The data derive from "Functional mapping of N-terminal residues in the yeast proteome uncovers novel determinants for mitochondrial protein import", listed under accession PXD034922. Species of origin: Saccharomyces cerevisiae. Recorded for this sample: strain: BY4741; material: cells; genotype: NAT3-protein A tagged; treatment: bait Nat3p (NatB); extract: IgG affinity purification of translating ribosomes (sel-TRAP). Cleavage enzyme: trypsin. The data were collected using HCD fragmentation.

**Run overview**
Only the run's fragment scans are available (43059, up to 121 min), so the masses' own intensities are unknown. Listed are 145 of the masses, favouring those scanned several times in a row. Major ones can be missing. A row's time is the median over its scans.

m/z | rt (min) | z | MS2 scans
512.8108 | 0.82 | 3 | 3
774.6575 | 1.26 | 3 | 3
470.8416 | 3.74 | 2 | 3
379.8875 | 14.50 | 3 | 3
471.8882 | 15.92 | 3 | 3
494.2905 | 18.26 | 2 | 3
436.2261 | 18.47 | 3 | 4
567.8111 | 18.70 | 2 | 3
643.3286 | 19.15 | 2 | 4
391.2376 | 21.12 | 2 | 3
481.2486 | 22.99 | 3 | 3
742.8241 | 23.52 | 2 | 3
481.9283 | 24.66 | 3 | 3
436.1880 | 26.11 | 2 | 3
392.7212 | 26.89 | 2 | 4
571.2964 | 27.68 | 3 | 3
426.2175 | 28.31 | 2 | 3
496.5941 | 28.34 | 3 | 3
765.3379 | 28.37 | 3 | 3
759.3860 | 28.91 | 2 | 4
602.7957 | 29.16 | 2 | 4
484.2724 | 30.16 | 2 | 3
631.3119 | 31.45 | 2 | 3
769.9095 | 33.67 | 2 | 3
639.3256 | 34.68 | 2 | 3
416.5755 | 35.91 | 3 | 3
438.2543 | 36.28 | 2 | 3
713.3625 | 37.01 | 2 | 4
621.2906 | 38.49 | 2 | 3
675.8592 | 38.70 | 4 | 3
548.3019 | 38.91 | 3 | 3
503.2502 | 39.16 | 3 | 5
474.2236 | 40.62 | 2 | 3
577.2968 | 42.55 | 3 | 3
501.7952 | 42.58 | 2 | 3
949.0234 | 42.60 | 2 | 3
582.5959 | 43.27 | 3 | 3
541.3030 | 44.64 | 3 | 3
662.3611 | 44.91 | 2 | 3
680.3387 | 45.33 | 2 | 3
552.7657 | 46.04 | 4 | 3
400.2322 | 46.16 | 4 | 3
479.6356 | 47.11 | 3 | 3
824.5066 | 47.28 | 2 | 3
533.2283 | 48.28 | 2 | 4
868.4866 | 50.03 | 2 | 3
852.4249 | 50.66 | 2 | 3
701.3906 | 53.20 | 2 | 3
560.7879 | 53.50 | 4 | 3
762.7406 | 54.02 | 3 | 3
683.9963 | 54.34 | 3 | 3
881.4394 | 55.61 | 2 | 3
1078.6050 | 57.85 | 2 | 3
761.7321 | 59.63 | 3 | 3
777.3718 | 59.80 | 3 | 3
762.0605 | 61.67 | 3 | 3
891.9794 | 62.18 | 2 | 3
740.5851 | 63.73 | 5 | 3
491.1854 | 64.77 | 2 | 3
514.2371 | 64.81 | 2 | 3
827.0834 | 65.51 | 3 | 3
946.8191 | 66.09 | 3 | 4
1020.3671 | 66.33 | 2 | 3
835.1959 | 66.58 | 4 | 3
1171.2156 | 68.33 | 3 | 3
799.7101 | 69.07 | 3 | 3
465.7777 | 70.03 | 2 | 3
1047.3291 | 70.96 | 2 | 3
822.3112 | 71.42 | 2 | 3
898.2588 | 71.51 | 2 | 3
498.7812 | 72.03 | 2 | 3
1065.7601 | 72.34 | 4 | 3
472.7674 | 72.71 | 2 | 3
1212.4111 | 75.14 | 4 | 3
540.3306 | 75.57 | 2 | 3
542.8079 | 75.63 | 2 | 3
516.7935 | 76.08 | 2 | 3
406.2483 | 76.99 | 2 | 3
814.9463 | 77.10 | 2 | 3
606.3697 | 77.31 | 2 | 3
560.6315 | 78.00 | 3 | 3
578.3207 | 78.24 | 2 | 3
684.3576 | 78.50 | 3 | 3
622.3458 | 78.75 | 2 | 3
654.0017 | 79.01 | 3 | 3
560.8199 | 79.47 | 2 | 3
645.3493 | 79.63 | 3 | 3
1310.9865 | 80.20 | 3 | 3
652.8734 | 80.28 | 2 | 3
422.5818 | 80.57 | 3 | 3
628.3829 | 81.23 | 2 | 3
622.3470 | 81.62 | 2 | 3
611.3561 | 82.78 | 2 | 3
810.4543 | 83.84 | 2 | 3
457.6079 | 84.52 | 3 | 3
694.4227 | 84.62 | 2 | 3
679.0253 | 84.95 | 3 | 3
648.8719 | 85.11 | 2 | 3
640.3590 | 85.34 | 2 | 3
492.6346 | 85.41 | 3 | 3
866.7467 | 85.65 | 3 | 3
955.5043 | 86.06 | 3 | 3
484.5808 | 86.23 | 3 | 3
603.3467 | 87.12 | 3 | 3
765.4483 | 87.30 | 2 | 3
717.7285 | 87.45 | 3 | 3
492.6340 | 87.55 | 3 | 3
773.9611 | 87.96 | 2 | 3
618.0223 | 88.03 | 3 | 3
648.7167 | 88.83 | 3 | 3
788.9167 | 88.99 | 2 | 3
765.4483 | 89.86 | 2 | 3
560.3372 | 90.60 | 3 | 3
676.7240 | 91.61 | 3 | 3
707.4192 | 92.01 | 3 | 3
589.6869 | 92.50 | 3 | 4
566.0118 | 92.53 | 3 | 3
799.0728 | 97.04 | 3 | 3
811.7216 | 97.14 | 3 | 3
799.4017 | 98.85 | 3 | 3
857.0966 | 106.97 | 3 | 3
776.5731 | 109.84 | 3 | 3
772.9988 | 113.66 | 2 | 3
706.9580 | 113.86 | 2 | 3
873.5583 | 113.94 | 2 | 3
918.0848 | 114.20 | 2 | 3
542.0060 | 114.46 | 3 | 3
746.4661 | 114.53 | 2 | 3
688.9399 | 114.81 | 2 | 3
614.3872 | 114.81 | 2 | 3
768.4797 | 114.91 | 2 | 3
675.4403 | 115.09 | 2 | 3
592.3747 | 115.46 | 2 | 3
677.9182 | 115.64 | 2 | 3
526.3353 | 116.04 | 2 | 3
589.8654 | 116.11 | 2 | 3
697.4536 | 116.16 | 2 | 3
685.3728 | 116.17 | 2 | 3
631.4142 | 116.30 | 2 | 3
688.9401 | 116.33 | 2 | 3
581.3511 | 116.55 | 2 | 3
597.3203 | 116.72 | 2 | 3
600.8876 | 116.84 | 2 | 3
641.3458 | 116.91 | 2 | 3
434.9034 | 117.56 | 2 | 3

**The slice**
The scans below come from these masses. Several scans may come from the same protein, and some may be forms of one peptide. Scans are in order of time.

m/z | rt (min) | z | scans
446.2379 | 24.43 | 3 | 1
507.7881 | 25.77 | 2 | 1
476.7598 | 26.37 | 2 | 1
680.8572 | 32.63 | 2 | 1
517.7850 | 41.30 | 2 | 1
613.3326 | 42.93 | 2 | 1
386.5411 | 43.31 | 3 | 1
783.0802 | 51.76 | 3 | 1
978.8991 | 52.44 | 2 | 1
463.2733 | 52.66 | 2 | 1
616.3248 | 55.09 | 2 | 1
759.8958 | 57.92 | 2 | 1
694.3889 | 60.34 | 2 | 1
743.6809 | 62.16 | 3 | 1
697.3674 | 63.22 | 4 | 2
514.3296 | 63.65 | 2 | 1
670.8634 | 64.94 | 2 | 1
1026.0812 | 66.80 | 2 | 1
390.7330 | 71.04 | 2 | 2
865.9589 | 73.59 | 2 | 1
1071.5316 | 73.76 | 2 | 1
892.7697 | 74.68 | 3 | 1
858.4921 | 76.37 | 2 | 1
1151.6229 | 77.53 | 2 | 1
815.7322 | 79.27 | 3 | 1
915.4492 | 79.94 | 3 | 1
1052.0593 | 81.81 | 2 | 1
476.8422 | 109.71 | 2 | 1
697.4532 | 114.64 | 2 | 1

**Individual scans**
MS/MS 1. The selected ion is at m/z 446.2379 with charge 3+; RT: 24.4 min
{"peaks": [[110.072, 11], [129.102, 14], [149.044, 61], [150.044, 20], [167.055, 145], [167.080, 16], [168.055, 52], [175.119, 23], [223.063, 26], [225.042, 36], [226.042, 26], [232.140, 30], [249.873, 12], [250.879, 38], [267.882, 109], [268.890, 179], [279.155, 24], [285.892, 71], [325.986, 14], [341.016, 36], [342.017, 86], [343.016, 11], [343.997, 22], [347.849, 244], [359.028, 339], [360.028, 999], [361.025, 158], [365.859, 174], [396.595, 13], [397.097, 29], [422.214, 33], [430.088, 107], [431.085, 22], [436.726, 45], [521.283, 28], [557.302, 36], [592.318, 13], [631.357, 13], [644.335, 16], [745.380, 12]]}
Peptide candidates:
  HGGAVVATSPLDGR (prob. 0.90)
Source protein: ER-derived vesicles protein ERV46 (ERV46, P39727)
Fragment ions: 110.072 Imm-H | 175.119 y1 | 232.140 y2 | 279.155 y5^2 | 422.214 b5 | 521.283 b6 | 557.302 y5 | 592.318 b7 | 644.335 y6 | 745.380 y7

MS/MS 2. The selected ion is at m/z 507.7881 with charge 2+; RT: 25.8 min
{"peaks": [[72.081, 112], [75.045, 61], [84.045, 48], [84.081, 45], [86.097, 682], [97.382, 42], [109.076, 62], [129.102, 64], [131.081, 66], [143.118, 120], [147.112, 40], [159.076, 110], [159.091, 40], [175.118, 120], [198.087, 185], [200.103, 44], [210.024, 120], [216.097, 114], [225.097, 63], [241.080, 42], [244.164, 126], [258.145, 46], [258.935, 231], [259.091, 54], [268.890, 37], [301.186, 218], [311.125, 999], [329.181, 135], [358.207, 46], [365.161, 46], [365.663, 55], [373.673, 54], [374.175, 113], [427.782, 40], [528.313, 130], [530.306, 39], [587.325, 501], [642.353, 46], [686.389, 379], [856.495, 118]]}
Peptide candidates:
  ASGLVGNQLR (prob. 0.99)
Source protein: Elongator complex protein 1 (IKI3, Q06706)
Fragment ions: 72.081 Imm-V | 84.045 Imm-Q-NH3 | 86.097 Imm-L/I | 131.081 a2 | 159.076 b2 | 175.118 y1 | 198.087 b3-H2O | 216.097 b3 | 258.145 internal SGL | 301.186 a4 | 329.181 b4 | 530.306 y4 | 587.325 y5 | 686.389 y6 | 856.495 y8

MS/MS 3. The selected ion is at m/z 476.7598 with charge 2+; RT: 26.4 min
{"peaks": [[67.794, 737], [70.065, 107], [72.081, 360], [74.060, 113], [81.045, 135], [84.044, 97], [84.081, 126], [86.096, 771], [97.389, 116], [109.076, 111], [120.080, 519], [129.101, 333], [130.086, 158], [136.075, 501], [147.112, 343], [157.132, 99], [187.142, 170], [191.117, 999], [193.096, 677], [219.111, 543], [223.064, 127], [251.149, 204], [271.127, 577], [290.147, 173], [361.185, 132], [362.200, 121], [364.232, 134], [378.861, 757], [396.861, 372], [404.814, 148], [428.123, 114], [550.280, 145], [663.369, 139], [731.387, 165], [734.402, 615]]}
Peptide candidates:
  AFALSTSQK (prob. 0.99)
Source protein: General transcription and DNA repair factor IIH subunit TFB1 (TFB1, P32776)
Fragment ions: 74.060 Imm-T | 84.044 Imm-Q-NH3 | 84.081 Imm-K-NH3 | 86.096 Imm-L/I | 120.080 Imm-F | 129.101 y1-H2O | 130.086 y1-NH3 | 147.112 y1 | 191.117 a2 | 219.111 b2 | 290.147 b3 | 362.200 y3 | 550.280 y5 | 663.369 y6 | 734.402 y7

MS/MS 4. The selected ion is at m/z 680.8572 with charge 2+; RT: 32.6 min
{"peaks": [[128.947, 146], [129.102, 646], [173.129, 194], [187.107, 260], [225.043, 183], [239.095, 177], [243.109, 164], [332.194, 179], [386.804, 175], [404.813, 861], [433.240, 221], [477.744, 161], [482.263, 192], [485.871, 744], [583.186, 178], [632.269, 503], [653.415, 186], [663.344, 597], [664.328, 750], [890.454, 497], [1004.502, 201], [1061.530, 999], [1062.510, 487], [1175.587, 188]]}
Peptide candidates:
  VSIGNTDQLTANK (prob. 0.99)
Source protein: ATP-dependent RNA helicase DBP3 (DBP3, P20447)
Fragment ions: 129.102 y1-H2O | 187.107 b2 | 332.194 y3 | 433.240 y4 | 890.454 y8 | 1004.502 y9 | 1061.530 y10

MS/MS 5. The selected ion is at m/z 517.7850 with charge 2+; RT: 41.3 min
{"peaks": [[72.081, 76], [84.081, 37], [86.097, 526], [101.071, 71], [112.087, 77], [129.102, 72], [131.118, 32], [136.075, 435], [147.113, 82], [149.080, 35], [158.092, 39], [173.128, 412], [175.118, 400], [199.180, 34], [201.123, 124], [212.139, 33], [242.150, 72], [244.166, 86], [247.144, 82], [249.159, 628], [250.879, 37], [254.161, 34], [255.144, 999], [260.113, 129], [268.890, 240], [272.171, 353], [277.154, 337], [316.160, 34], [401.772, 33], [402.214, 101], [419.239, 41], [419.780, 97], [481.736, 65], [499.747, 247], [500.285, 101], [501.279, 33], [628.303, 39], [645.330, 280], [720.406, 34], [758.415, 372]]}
Peptide candidates:
  YLLQGGLDR (prob. 0.90)
Source protein: Ribosome biogenesis protein NSA1 (NSA1, P53136)
Fragment ions: 86.097 Imm-L/I | 101.071 Imm-Q | 112.087 Imm-R-NH3 | 136.075 Imm-Y | 158.092 y1-NH3 | 175.118 y1 | 242.150 internal LQ | 249.159 a2 | 277.154 b2 | 500.285 b4-H2O | 501.279 b4-NH3 | 628.303 y6-NH3 | 645.330 y6 | 758.415 y7

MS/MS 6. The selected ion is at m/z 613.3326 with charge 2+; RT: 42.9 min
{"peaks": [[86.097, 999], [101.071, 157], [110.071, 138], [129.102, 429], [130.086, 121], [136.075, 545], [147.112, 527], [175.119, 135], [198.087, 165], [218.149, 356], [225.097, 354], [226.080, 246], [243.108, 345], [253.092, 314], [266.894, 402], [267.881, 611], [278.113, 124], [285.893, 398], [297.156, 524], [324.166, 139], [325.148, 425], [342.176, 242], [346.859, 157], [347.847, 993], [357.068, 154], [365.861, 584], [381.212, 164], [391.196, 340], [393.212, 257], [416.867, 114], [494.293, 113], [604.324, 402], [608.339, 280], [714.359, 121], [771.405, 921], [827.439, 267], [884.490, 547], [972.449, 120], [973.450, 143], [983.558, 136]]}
Peptide candidates:
  QNVIYNIYAK (prob. 0.99)
Source protein: Elongator complex protein 1 (IKI3, Q06706)
Fragment ions: 86.097 Imm-L/I | 101.071 a1 | 129.102 y1-H2O | 130.086 y1-NH3 | 136.075 Imm-Y | 147.112 y1 | 218.149 y2 | 225.097 b2-H2O | 226.080 b2-NH3 | 243.108 b2 | 278.113 internal YN | 324.166 b3-H2O | 325.148 b3-NH3 | 342.176 b3 | 381.212 y3 | 391.196 internal IYN | 494.293 y4 | 604.324 precursor-H2O^2 | 608.339 y5 | 714.359 b6-H2O | 771.405 y6 | 827.439 b7-H2O | 884.490 y7 | 983.558 y8

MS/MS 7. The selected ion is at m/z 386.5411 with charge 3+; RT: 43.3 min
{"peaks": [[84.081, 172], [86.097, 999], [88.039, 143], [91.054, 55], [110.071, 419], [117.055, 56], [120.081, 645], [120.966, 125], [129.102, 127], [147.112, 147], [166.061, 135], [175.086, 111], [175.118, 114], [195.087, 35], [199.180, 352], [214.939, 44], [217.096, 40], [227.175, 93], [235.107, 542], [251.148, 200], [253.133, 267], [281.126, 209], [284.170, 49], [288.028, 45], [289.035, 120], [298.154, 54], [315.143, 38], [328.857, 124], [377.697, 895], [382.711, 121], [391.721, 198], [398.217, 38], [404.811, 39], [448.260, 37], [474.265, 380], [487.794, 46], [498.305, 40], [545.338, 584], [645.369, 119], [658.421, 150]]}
Peptide candidates:
  DFIHFTLHK (prob. 0.99)
Source protein: Multisubstrate pseudouridine synthase 7 (PUS7, Q08647)
Fragment ions: 84.081 Imm-K-NH3 | 86.097 Imm-L/I | 88.039 a1 | 110.071 Imm-H | 120.081 Imm-F | 129.102 y1-H2O | 147.112 y1 | 235.107 a2 | 251.148 internal IH | 284.170 y2 | 382.711 y6-H2O^2 | 391.721 y6^2 | 398.217 internal FIH | 448.260 y7^2 | 498.305 y4 | 645.369 y5

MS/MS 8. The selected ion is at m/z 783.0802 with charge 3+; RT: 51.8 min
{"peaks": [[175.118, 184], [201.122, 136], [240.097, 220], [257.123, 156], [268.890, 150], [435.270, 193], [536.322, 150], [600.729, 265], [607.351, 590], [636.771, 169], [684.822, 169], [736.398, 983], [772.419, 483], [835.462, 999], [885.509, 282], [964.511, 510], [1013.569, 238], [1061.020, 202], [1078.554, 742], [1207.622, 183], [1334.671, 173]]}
Peptide candidates:
  KVQSLESIQQQNEVEATFLR (prob. 0.99)
Source protein: AP-1-like transcription factor YAP1 (YAP1, P19880)
Fragment ions: 175.118 y1 | 201.122 internal SL | 257.123 internal QQ | 435.270 y3 | 536.322 y4 | 607.351 y5 | 736.398 y6 | 772.419 b7 | 835.462 y7 | 885.509 b8 | 964.511 y8 | 1013.569 b9 | 1078.554 y9 | 1334.671 y11

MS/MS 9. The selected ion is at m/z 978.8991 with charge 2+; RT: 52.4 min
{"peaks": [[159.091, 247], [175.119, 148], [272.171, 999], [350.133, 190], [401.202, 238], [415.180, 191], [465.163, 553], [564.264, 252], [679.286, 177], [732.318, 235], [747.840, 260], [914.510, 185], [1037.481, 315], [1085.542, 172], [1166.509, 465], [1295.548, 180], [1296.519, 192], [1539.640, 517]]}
Peptide candidates:
  GSSWDEEEQDYEMVPR (prob. 0.90)
Source protein: Nucleolar complex-associated protein 3 (NOC3, Q07896)
Fragment ions: 159.091 Imm-W | 175.119 y1 | 272.171 y2 | 1037.481 y8 | 1166.509 y9 | 1295.548 y10 | 1539.640 y12

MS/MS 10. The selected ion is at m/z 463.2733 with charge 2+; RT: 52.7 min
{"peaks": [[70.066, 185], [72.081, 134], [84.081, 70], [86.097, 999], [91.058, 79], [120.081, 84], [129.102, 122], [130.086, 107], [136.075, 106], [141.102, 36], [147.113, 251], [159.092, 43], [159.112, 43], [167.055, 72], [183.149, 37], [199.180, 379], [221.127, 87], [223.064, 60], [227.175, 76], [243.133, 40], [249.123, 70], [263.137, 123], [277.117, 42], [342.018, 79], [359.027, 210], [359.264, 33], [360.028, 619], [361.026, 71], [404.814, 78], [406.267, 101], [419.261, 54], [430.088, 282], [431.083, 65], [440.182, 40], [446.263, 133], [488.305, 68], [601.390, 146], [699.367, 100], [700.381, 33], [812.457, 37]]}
Peptide candidates:
  IIEFYLK (prob. 0.95)
Source protein: DnaJ-like chaperone JEM1 (JEM1, P40358)
Fragment ions: 84.081 Imm-K-NH3 | 86.097 Imm-L/I | 120.081 Imm-F | 129.102 y1-H2O | 130.086 y1-NH3 | 136.075 Imm-Y | 147.113 y1 | 199.180 a2 | 227.175 b2 | 440.182 internal EFY | 699.367 y5 | 812.457 y6

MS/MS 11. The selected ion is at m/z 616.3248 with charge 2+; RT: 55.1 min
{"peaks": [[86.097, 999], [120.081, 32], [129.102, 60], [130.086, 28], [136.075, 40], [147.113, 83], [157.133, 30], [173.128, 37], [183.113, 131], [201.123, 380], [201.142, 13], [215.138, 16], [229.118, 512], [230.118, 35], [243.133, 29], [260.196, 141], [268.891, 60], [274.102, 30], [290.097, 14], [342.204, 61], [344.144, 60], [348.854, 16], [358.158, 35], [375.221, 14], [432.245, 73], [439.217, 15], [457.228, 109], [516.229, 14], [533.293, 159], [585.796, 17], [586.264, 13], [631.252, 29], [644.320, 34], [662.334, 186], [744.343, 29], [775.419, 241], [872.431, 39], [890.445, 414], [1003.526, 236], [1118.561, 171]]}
Peptide candidates:
  LDIDLETGDLK (prob. 0.99)
Source protein: WD repeat-containing protein JIP5 (JIP5, Q06214)
Fragment ions: 86.097 Imm-L/I | 129.102 y1-H2O | 130.086 y1-NH3 | 147.113 y1 | 201.123 a2 | 215.138 internal LE-CO | 229.118 b2 | 243.133 internal LE | 260.196 y2 | 274.102 internal TGD | 342.204 b3 | 344.144 internal DID | 358.158 internal DLE | 375.221 y3 | 432.245 y4 | 439.217 b4-H2O | 457.228 b4 | 533.293 y5 | 644.320 y6-H2O | 662.334 y6 | 775.419 y7 | 872.431 y8-H2O | 890.445 y8 | 1003.526 y9 | 1118.561 y10

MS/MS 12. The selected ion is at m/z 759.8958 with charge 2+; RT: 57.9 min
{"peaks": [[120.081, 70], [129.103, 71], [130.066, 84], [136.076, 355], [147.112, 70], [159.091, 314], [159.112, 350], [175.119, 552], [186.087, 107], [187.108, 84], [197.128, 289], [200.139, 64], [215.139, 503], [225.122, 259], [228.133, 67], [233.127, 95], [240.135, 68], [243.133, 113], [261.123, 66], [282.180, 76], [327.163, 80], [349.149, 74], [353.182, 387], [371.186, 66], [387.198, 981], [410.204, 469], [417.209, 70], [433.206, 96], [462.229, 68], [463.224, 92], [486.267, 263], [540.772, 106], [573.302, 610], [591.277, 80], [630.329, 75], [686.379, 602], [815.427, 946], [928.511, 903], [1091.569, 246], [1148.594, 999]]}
Peptide candidates:
  ELQGYIELSVPDR (prob. 0.99)
Source protein: Mediator of RNA polymerase II transcription subunit 18 (SRB5, P32585)
Fragment ions: 136.076 Imm-Y | 159.112 internal SV-CO | 175.119 y1 | 186.087 internal QG | 187.108 internal SV | 197.128 internal VP | 215.139 a2 | 225.122 b2-H2O | 243.133 b2 | 349.149 internal QGY | 353.182 b3-H2O | 387.198 y3 | 410.204 b4-H2O | 486.267 y4 | 573.302 y5 | 591.277 b5 | 686.379 y6 | 815.427 y7 | 928.511 y8 | 1091.569 y9 | 1148.594 y10

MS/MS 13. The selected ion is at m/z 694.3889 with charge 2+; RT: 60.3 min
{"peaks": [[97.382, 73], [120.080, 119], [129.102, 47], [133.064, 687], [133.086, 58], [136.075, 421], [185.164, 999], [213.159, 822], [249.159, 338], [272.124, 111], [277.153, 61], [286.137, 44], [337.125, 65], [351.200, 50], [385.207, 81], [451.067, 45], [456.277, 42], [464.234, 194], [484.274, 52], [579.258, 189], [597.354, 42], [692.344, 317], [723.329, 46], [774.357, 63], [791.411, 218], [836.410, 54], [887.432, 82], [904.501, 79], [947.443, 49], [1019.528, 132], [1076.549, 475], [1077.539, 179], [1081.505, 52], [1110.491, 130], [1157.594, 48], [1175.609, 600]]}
Peptide candidates:
  LVVGDLVIDTSEK (prob. 0.99)
Source protein: Multisubstrate pseudouridine synthase 7 (PUS7, Q08647)
Fragment ions: 129.102 y1-H2O | 185.164 a2 | 213.159 b2 | 272.124 internal VGD | 286.137 internal GDL | 385.207 internal VGDL | 456.277 a5 | 464.234 y4 | 484.274 b5 | 579.258 y5 | 597.354 b6 | 692.344 y6 | 791.411 y7 | 904.501 y8 | 1019.528 y9 | 1076.549 y10 | 1157.594 y11-H2O | 1175.609 y11

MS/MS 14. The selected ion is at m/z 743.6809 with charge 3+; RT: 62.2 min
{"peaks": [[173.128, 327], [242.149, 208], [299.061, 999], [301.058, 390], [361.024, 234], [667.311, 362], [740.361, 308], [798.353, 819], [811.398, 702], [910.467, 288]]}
Peptide candidates:
  HLSSNQMYTDAAVAYEMLGK (prob. 0.90)
Source protein: Elongator complex protein 1 (IKI3, Q06706)
Fragment ions: 242.149 internal AAV | 667.311 b6 | 740.361 y6 | 798.353 b7 | 811.398 y7 | 910.467 y8

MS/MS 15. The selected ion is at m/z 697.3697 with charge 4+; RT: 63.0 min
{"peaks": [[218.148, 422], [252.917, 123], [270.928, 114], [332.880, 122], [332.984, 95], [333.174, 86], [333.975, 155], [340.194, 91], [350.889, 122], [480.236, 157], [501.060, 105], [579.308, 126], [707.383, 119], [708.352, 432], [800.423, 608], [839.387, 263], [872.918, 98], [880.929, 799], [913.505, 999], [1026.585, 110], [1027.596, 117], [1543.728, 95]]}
Peptide candidates:
  KPFAQIDLLPNREPLSQMEVFDAK (prob. 0.90)
Source protein: Ribosome biogenesis protein NSA1 (NSA1, P53136)
Fragment ions: 218.148 y2 | 333.174 y3 | 480.236 y4 | 579.308 y5 | 708.352 y6 | 800.423 b7 | 839.387 y7 | 880.929 y15^2 | 913.505 b8 | 1026.585 b9 | 1027.596 b9 iso1

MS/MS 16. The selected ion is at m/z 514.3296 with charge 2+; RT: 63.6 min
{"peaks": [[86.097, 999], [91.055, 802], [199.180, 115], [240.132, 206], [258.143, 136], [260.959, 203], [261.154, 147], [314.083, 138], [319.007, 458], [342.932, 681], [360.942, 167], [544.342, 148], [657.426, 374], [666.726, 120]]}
Peptide candidates:
  GSLLLAIVGGK (prob. 0.90)
Source protein: ATP-dependent DNA helicase CHL1 (CHL1, P22516)
Fragment ions: 86.097 Imm-L/I | 240.132 b3-H2O | 258.143 b3 | 261.154 y3 | 544.342 y6 | 657.426 y7

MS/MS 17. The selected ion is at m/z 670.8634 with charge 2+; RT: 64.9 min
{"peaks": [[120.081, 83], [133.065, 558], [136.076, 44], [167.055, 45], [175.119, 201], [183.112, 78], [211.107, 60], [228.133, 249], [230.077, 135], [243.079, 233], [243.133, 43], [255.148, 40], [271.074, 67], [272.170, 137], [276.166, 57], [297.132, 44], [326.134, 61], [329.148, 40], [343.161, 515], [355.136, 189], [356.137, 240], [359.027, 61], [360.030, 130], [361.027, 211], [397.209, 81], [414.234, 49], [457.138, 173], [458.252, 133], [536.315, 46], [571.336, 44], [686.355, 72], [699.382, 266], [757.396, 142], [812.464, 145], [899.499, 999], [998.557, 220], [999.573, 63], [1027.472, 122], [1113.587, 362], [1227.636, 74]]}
Peptide candidates:
  LNDVSLYFLTR (prob. 0.99)
Source protein: NAD(+) kinase (UTR1, P21373)
Fragment ions: 120.081 Imm-F | 136.076 Imm-Y | 175.119 y1 | 211.107 b2-NH3 | 228.133 b2 | 230.077 internal ND | 276.166 y2 | 326.134 b3-NH3 | 343.161 b3 | 536.315 y4 | 699.382 y5 | 812.464 y6 | 899.499 y7 | 998.557 y8 | 1113.587 y9 | 1227.636 y10

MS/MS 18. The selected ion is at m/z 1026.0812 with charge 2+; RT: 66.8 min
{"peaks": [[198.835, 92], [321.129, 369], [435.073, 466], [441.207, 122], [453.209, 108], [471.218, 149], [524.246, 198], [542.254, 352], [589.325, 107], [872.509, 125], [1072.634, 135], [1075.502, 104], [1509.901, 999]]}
Peptide candidates:
  TPSNAAPIQVSLGILATQAAK (prob. 0.90)
Source protein: Nucleolar complex-associated protein 3 (NOC3, Q07896)
Fragment ions: 441.207 internal PSNAA | 453.209 b5-H2O | 471.218 b5 | 524.246 b6-H2O | 542.254 b6 | 589.325 y6 | 872.509 y9 | 1072.634 y11 | 1509.901 y15

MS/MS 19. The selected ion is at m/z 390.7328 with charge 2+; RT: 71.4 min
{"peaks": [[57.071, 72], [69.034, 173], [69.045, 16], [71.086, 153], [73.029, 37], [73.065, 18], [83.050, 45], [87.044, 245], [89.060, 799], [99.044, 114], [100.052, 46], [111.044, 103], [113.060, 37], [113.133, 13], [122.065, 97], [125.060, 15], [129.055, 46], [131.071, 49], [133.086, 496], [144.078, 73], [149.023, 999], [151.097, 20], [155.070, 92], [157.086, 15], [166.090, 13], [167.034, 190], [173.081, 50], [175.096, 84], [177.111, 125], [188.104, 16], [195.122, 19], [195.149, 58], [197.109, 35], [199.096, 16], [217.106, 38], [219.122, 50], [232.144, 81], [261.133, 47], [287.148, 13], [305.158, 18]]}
Peptide candidates: no confident match

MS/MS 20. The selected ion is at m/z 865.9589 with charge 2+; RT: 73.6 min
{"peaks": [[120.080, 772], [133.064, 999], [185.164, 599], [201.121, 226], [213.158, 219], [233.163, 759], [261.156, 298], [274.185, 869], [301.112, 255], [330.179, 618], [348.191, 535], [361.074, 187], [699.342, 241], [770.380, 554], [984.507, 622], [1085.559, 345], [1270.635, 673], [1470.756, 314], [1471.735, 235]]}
Peptide candidates:
  FISLGQTTLAYFDVR (prob. 0.99)
Source protein: WD repeat-containing protein JIP5 (JIP5, Q06214)
Fragment ions: 120.080 Imm-F | 201.121 internal IS | 233.163 a2 | 261.156 b2 | 274.185 y2 | 330.179 b3-H2O | 348.191 b3 | 699.342 y5 | 770.380 y6 | 984.507 y8 | 1085.559 y9 | 1270.635 y11 | 1470.756 y13

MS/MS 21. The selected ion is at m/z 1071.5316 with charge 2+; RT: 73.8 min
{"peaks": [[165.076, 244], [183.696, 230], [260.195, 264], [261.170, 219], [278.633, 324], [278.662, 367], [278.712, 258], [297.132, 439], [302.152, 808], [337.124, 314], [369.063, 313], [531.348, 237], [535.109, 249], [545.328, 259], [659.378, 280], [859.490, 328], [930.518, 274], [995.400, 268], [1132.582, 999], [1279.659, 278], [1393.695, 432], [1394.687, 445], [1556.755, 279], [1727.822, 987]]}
Peptide candidates:
  GMIIGNYNFSDASLNLGDLK (prob. 0.99)
Source protein: Multisubstrate pseudouridine synthase 7 (PUS7, Q08647)
Fragment ions: 260.195 y2 | 302.152 b3 | 545.328 y5 | 659.378 y6 | 859.490 y8 | 930.518 y9 | 1132.582 y11 | 1279.659 y12 | 1393.695 y13 | 1394.687 y13 iso1 | 1556.755 y14 | 1727.822 y16

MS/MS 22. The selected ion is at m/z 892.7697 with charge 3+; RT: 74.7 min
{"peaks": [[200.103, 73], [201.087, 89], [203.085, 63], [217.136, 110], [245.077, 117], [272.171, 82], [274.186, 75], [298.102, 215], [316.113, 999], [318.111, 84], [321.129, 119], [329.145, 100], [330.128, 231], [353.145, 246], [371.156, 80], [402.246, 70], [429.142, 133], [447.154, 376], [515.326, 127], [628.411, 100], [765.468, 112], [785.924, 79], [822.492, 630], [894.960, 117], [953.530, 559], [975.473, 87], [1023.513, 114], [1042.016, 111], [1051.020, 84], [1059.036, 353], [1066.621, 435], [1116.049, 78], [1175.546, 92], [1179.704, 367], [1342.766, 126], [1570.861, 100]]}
Peptide candidates:
  EDAMIAQESMNNYLLMGHLLQVR (prob. 0.99)
Source protein: Ribosome biogenesis protein 15 (NOP15, P53927)
Fragment ions: 200.103 internal AQ | 203.085 internal AM | 245.077 b2 | 274.186 y2 | 298.102 b3-H2O | 316.113 b3 | 318.111 internal DAM | 329.145 internal AQE | 402.246 y3 | 429.142 b4-H2O | 447.154 b4 | 515.326 y4 | 628.411 y5 | 765.468 y6 | 785.924 y13^2 | 822.492 y7 | 894.960 y15^2 | 953.530 y8 | 1023.513 y17^2 | 1059.036 y18^2 | 1066.621 y9 | 1179.704 y10 | 1342.766 y11 | 1570.861 y13

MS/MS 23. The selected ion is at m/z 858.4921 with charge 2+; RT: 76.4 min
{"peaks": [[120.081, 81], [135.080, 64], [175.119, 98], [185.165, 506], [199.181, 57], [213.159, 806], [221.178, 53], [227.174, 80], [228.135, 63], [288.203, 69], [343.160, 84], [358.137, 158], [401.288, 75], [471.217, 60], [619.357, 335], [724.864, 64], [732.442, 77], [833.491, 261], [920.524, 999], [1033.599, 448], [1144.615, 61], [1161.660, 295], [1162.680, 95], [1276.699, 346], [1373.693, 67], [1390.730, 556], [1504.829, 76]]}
Peptide candidates:
  VLINDQLSTISMILR (prob. 0.99)
Source protein: SWI/SNF chromatin-remodeling complex subunit SWI1 (SWI1, P09547)
Fragment ions: 175.119 y1 | 185.165 a2 | 199.181 internal LI-CO | 213.159 b2 | 227.174 internal LI | 228.135 internal IN | 288.203 y2 | 343.160 internal IND | 358.137 internal NDQ | 401.288 y3 | 471.217 internal INDQ | 619.357 y5 | 732.442 y6 | 833.491 y7 | 920.524 y8 | 1033.599 y9 | 1161.660 y10 | 1276.699 y11 | 1373.693 y12-NH3 | 1390.730 y12

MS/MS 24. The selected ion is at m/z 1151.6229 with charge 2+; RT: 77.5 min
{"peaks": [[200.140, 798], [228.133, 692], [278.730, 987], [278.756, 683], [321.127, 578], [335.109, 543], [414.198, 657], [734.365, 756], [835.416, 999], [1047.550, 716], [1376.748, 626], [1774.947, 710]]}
Peptide candidates:
  NLGEINTALNTLLVTSADSNLK as its M+1 isotope (prob. 0.90)
Source protein: SWI/SNF chromatin-remodeling complex subunit SWI1 (SWI1, P09547)
Fragment ions: 200.140 a2 | 228.133 b2 | 414.198 b4 | 734.365 y7 | 835.416 y8 | 1047.550 y10 | 1774.947 y17

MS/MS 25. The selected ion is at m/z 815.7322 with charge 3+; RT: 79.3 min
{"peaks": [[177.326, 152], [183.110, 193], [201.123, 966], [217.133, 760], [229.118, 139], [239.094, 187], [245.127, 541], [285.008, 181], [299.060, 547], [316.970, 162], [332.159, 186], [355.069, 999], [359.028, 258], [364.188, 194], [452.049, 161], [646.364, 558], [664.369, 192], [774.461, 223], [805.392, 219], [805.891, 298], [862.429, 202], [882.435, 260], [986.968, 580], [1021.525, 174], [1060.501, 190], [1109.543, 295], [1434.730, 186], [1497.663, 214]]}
Peptide candidates:
  EVPFSYLIDETMMDKPLNFR (prob. 0.90)
Source protein: Mediator of RNA polymerase II transcription subunit 18 (SRB5, P32585)
Fragment ions: 201.123 a2 | 229.118 b2 | 332.159 internal PFS | 364.188 internal SYL | 646.364 y5 | 774.461 y6 | 805.392 y13^2 | 805.891 y13^2 iso1 | 986.968 y16^2 | 1060.501 y17^2

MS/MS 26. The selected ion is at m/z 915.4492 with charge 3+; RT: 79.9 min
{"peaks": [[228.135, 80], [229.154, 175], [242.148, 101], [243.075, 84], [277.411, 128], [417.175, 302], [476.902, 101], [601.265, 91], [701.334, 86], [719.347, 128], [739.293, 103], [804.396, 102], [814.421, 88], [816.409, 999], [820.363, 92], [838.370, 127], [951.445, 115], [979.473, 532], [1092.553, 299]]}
Peptide candidates:
  YTMEDVVLPSPGFDVLYPSNEELK as its M+2 isotope (prob. 0.90)
Source protein: Multisubstrate pseudouridine synthase 7 (PUS7, Q08647)
Fragment ions: 417.175 internal PGFD | 701.334 y6-H2O | 719.347 y6 | 739.293 b6 | 804.396 y14^2 | 816.409 y7 | 820.363 b7-H2O | 838.370 b7 | 951.445 b8 | 979.473 y8 | 1092.553 y9

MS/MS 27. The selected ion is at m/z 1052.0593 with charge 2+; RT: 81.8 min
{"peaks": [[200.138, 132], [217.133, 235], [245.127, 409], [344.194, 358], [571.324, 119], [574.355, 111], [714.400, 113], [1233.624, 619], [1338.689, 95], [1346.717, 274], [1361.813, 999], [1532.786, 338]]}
Peptide candidates:
  NLPFVWLSSEENIGSGLLK (prob. 0.60)
  anything else (prob. 0.40)
Source protein: SWI/SNF chromatin-remodeling complex subunit SWI1 (SWI1, P09547), if the peptide is right
Fragment ions: 200.138 a2 | 217.133 internal PF-CO | 245.127 internal PF | 344.194 internal PFV | 571.324 b5 | 574.355 y6 | 1233.624 y12 | 1346.717 y13 | 1532.786 y14

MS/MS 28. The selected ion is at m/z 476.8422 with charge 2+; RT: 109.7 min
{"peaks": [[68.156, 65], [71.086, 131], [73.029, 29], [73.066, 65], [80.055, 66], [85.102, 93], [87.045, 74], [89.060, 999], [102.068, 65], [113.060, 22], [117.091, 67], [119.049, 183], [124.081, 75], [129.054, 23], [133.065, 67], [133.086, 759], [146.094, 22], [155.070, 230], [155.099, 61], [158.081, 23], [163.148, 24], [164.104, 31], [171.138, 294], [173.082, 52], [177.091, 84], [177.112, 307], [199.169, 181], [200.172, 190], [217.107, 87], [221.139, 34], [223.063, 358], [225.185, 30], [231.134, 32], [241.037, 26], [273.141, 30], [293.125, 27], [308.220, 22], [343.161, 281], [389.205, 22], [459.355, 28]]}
Peptide candidates: unassigned

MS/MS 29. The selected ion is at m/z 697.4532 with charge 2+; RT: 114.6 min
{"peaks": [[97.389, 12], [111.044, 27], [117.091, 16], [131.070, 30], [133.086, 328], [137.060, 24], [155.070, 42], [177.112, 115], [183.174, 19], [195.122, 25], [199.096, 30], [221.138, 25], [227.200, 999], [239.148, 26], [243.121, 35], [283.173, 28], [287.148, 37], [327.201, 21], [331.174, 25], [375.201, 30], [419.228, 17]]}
Peptide candidates: no peptide assigned

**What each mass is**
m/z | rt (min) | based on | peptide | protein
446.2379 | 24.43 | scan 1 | HGGAVVATSPLDGR | ERV46
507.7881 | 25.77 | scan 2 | ASGLVGNQLR | IKI3
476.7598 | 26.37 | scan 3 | AFALSTSQK | TFB1
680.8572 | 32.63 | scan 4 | VSIGNTDQLTANK | DBP3
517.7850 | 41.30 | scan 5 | YLLQGGLDR | NSA1
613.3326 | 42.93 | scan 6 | QNVIYNIYAK | IKI3
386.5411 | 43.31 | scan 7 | DFIHFTLHK | PUS7
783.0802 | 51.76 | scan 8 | KVQSLESIQQQNEVEATFLR | YAP1
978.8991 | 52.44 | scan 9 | GSSWDEEEQDYEMVPR | NOC3
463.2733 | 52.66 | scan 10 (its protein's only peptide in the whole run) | IIEFYLK | JEM1 (rests on one peptide)
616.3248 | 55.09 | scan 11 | LDIDLETGDLK | JIP5
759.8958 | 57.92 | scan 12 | ELQGYIELSVPDR | SRB5
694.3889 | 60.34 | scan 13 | LVVGDLVIDTSEK | PUS7
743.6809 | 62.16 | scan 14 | HLSSNQMYTDAAVAYEMLGK | IKI3
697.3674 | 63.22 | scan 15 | KPFAQIDLLPNREPLSQMEVFDAK | NSA1
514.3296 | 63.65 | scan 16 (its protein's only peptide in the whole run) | GSLLLAIVGGK | CHL1 (rests on one peptide)
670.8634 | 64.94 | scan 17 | LNDVSLYFLTR | UTR1
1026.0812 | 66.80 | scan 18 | TPSNAAPIQVSLGILATQAAK | NOC3
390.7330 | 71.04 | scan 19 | unknown | -
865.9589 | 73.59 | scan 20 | FISLGQTTLAYFDVR | JIP5
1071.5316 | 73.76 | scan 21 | GMIIGNYNFSDASLNLGDLK | PUS7
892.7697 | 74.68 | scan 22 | EDAMIAQESMNNYLLMGHLLQVR | NOP15
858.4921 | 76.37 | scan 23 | VLINDQLSTISMILR | SWI1
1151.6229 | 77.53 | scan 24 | NLGEINTALNTLLVTSADSNLK as its M+1 isotope | SWI1
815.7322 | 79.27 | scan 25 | EVPFSYLIDETMMDKPLNFR | SRB5
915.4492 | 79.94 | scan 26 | YTMEDVVLPSPGFDVLYPSNEELK as its M+2 isotope | PUS7
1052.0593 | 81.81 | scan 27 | NLPFVWLSSEENIGSGLLK (uncertain) | SWI1, if the peptide is right
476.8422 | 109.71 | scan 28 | unknown | -
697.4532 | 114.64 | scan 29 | unknown | -

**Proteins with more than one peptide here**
- Scans 2, 6 and 14: 3 peptides of Elongator complex protein 1 (IKI3, Q06706). These scans cover residues 221-230 and 1021-1050 of its 1349 residues.
- Scans 5 and 15: 2 peptides of Ribosome biogenesis protein NSA1 (NSA1, P53136). These scans cover residues 289-312 and 374-382 of its 463 residues.
- Scans 7, 13, 21 and 26: 4 peptides of Multisubstrate pseudouridine synthase 7 (PUS7, Q08647). These scans cover residues 218-226, 284-303, 474-486 and 523-546 of its 676 residues.
- Scans 9 and 18: 2 peptides of Nucleolar complex-associated protein 3 (NOC3, Q07896). These scans cover residues 48-63 and 237-257 of its 663 residues.
- Scans 11 and 20: 2 peptides of WD repeat-containing protein JIP5 (JIP5, Q06214). These scans cover residues 88-98 and 241-255 of its 492 residues.
- Scans 12 and 25: 2 peptides of Mediator of RNA polymerase II transcription subunit 18 (SRB5, P32585). These scans cover residues 69-88 and 281-293 of its 307 residues.
- Scans 23 and 24: 2 peptides of SWI/SNF chromatin-remodeling complex subunit SWI1 (SWI1, P09547). These scans cover residues 718-739 and 912-926 of its 1314 residues. Scan 27 may belong here too.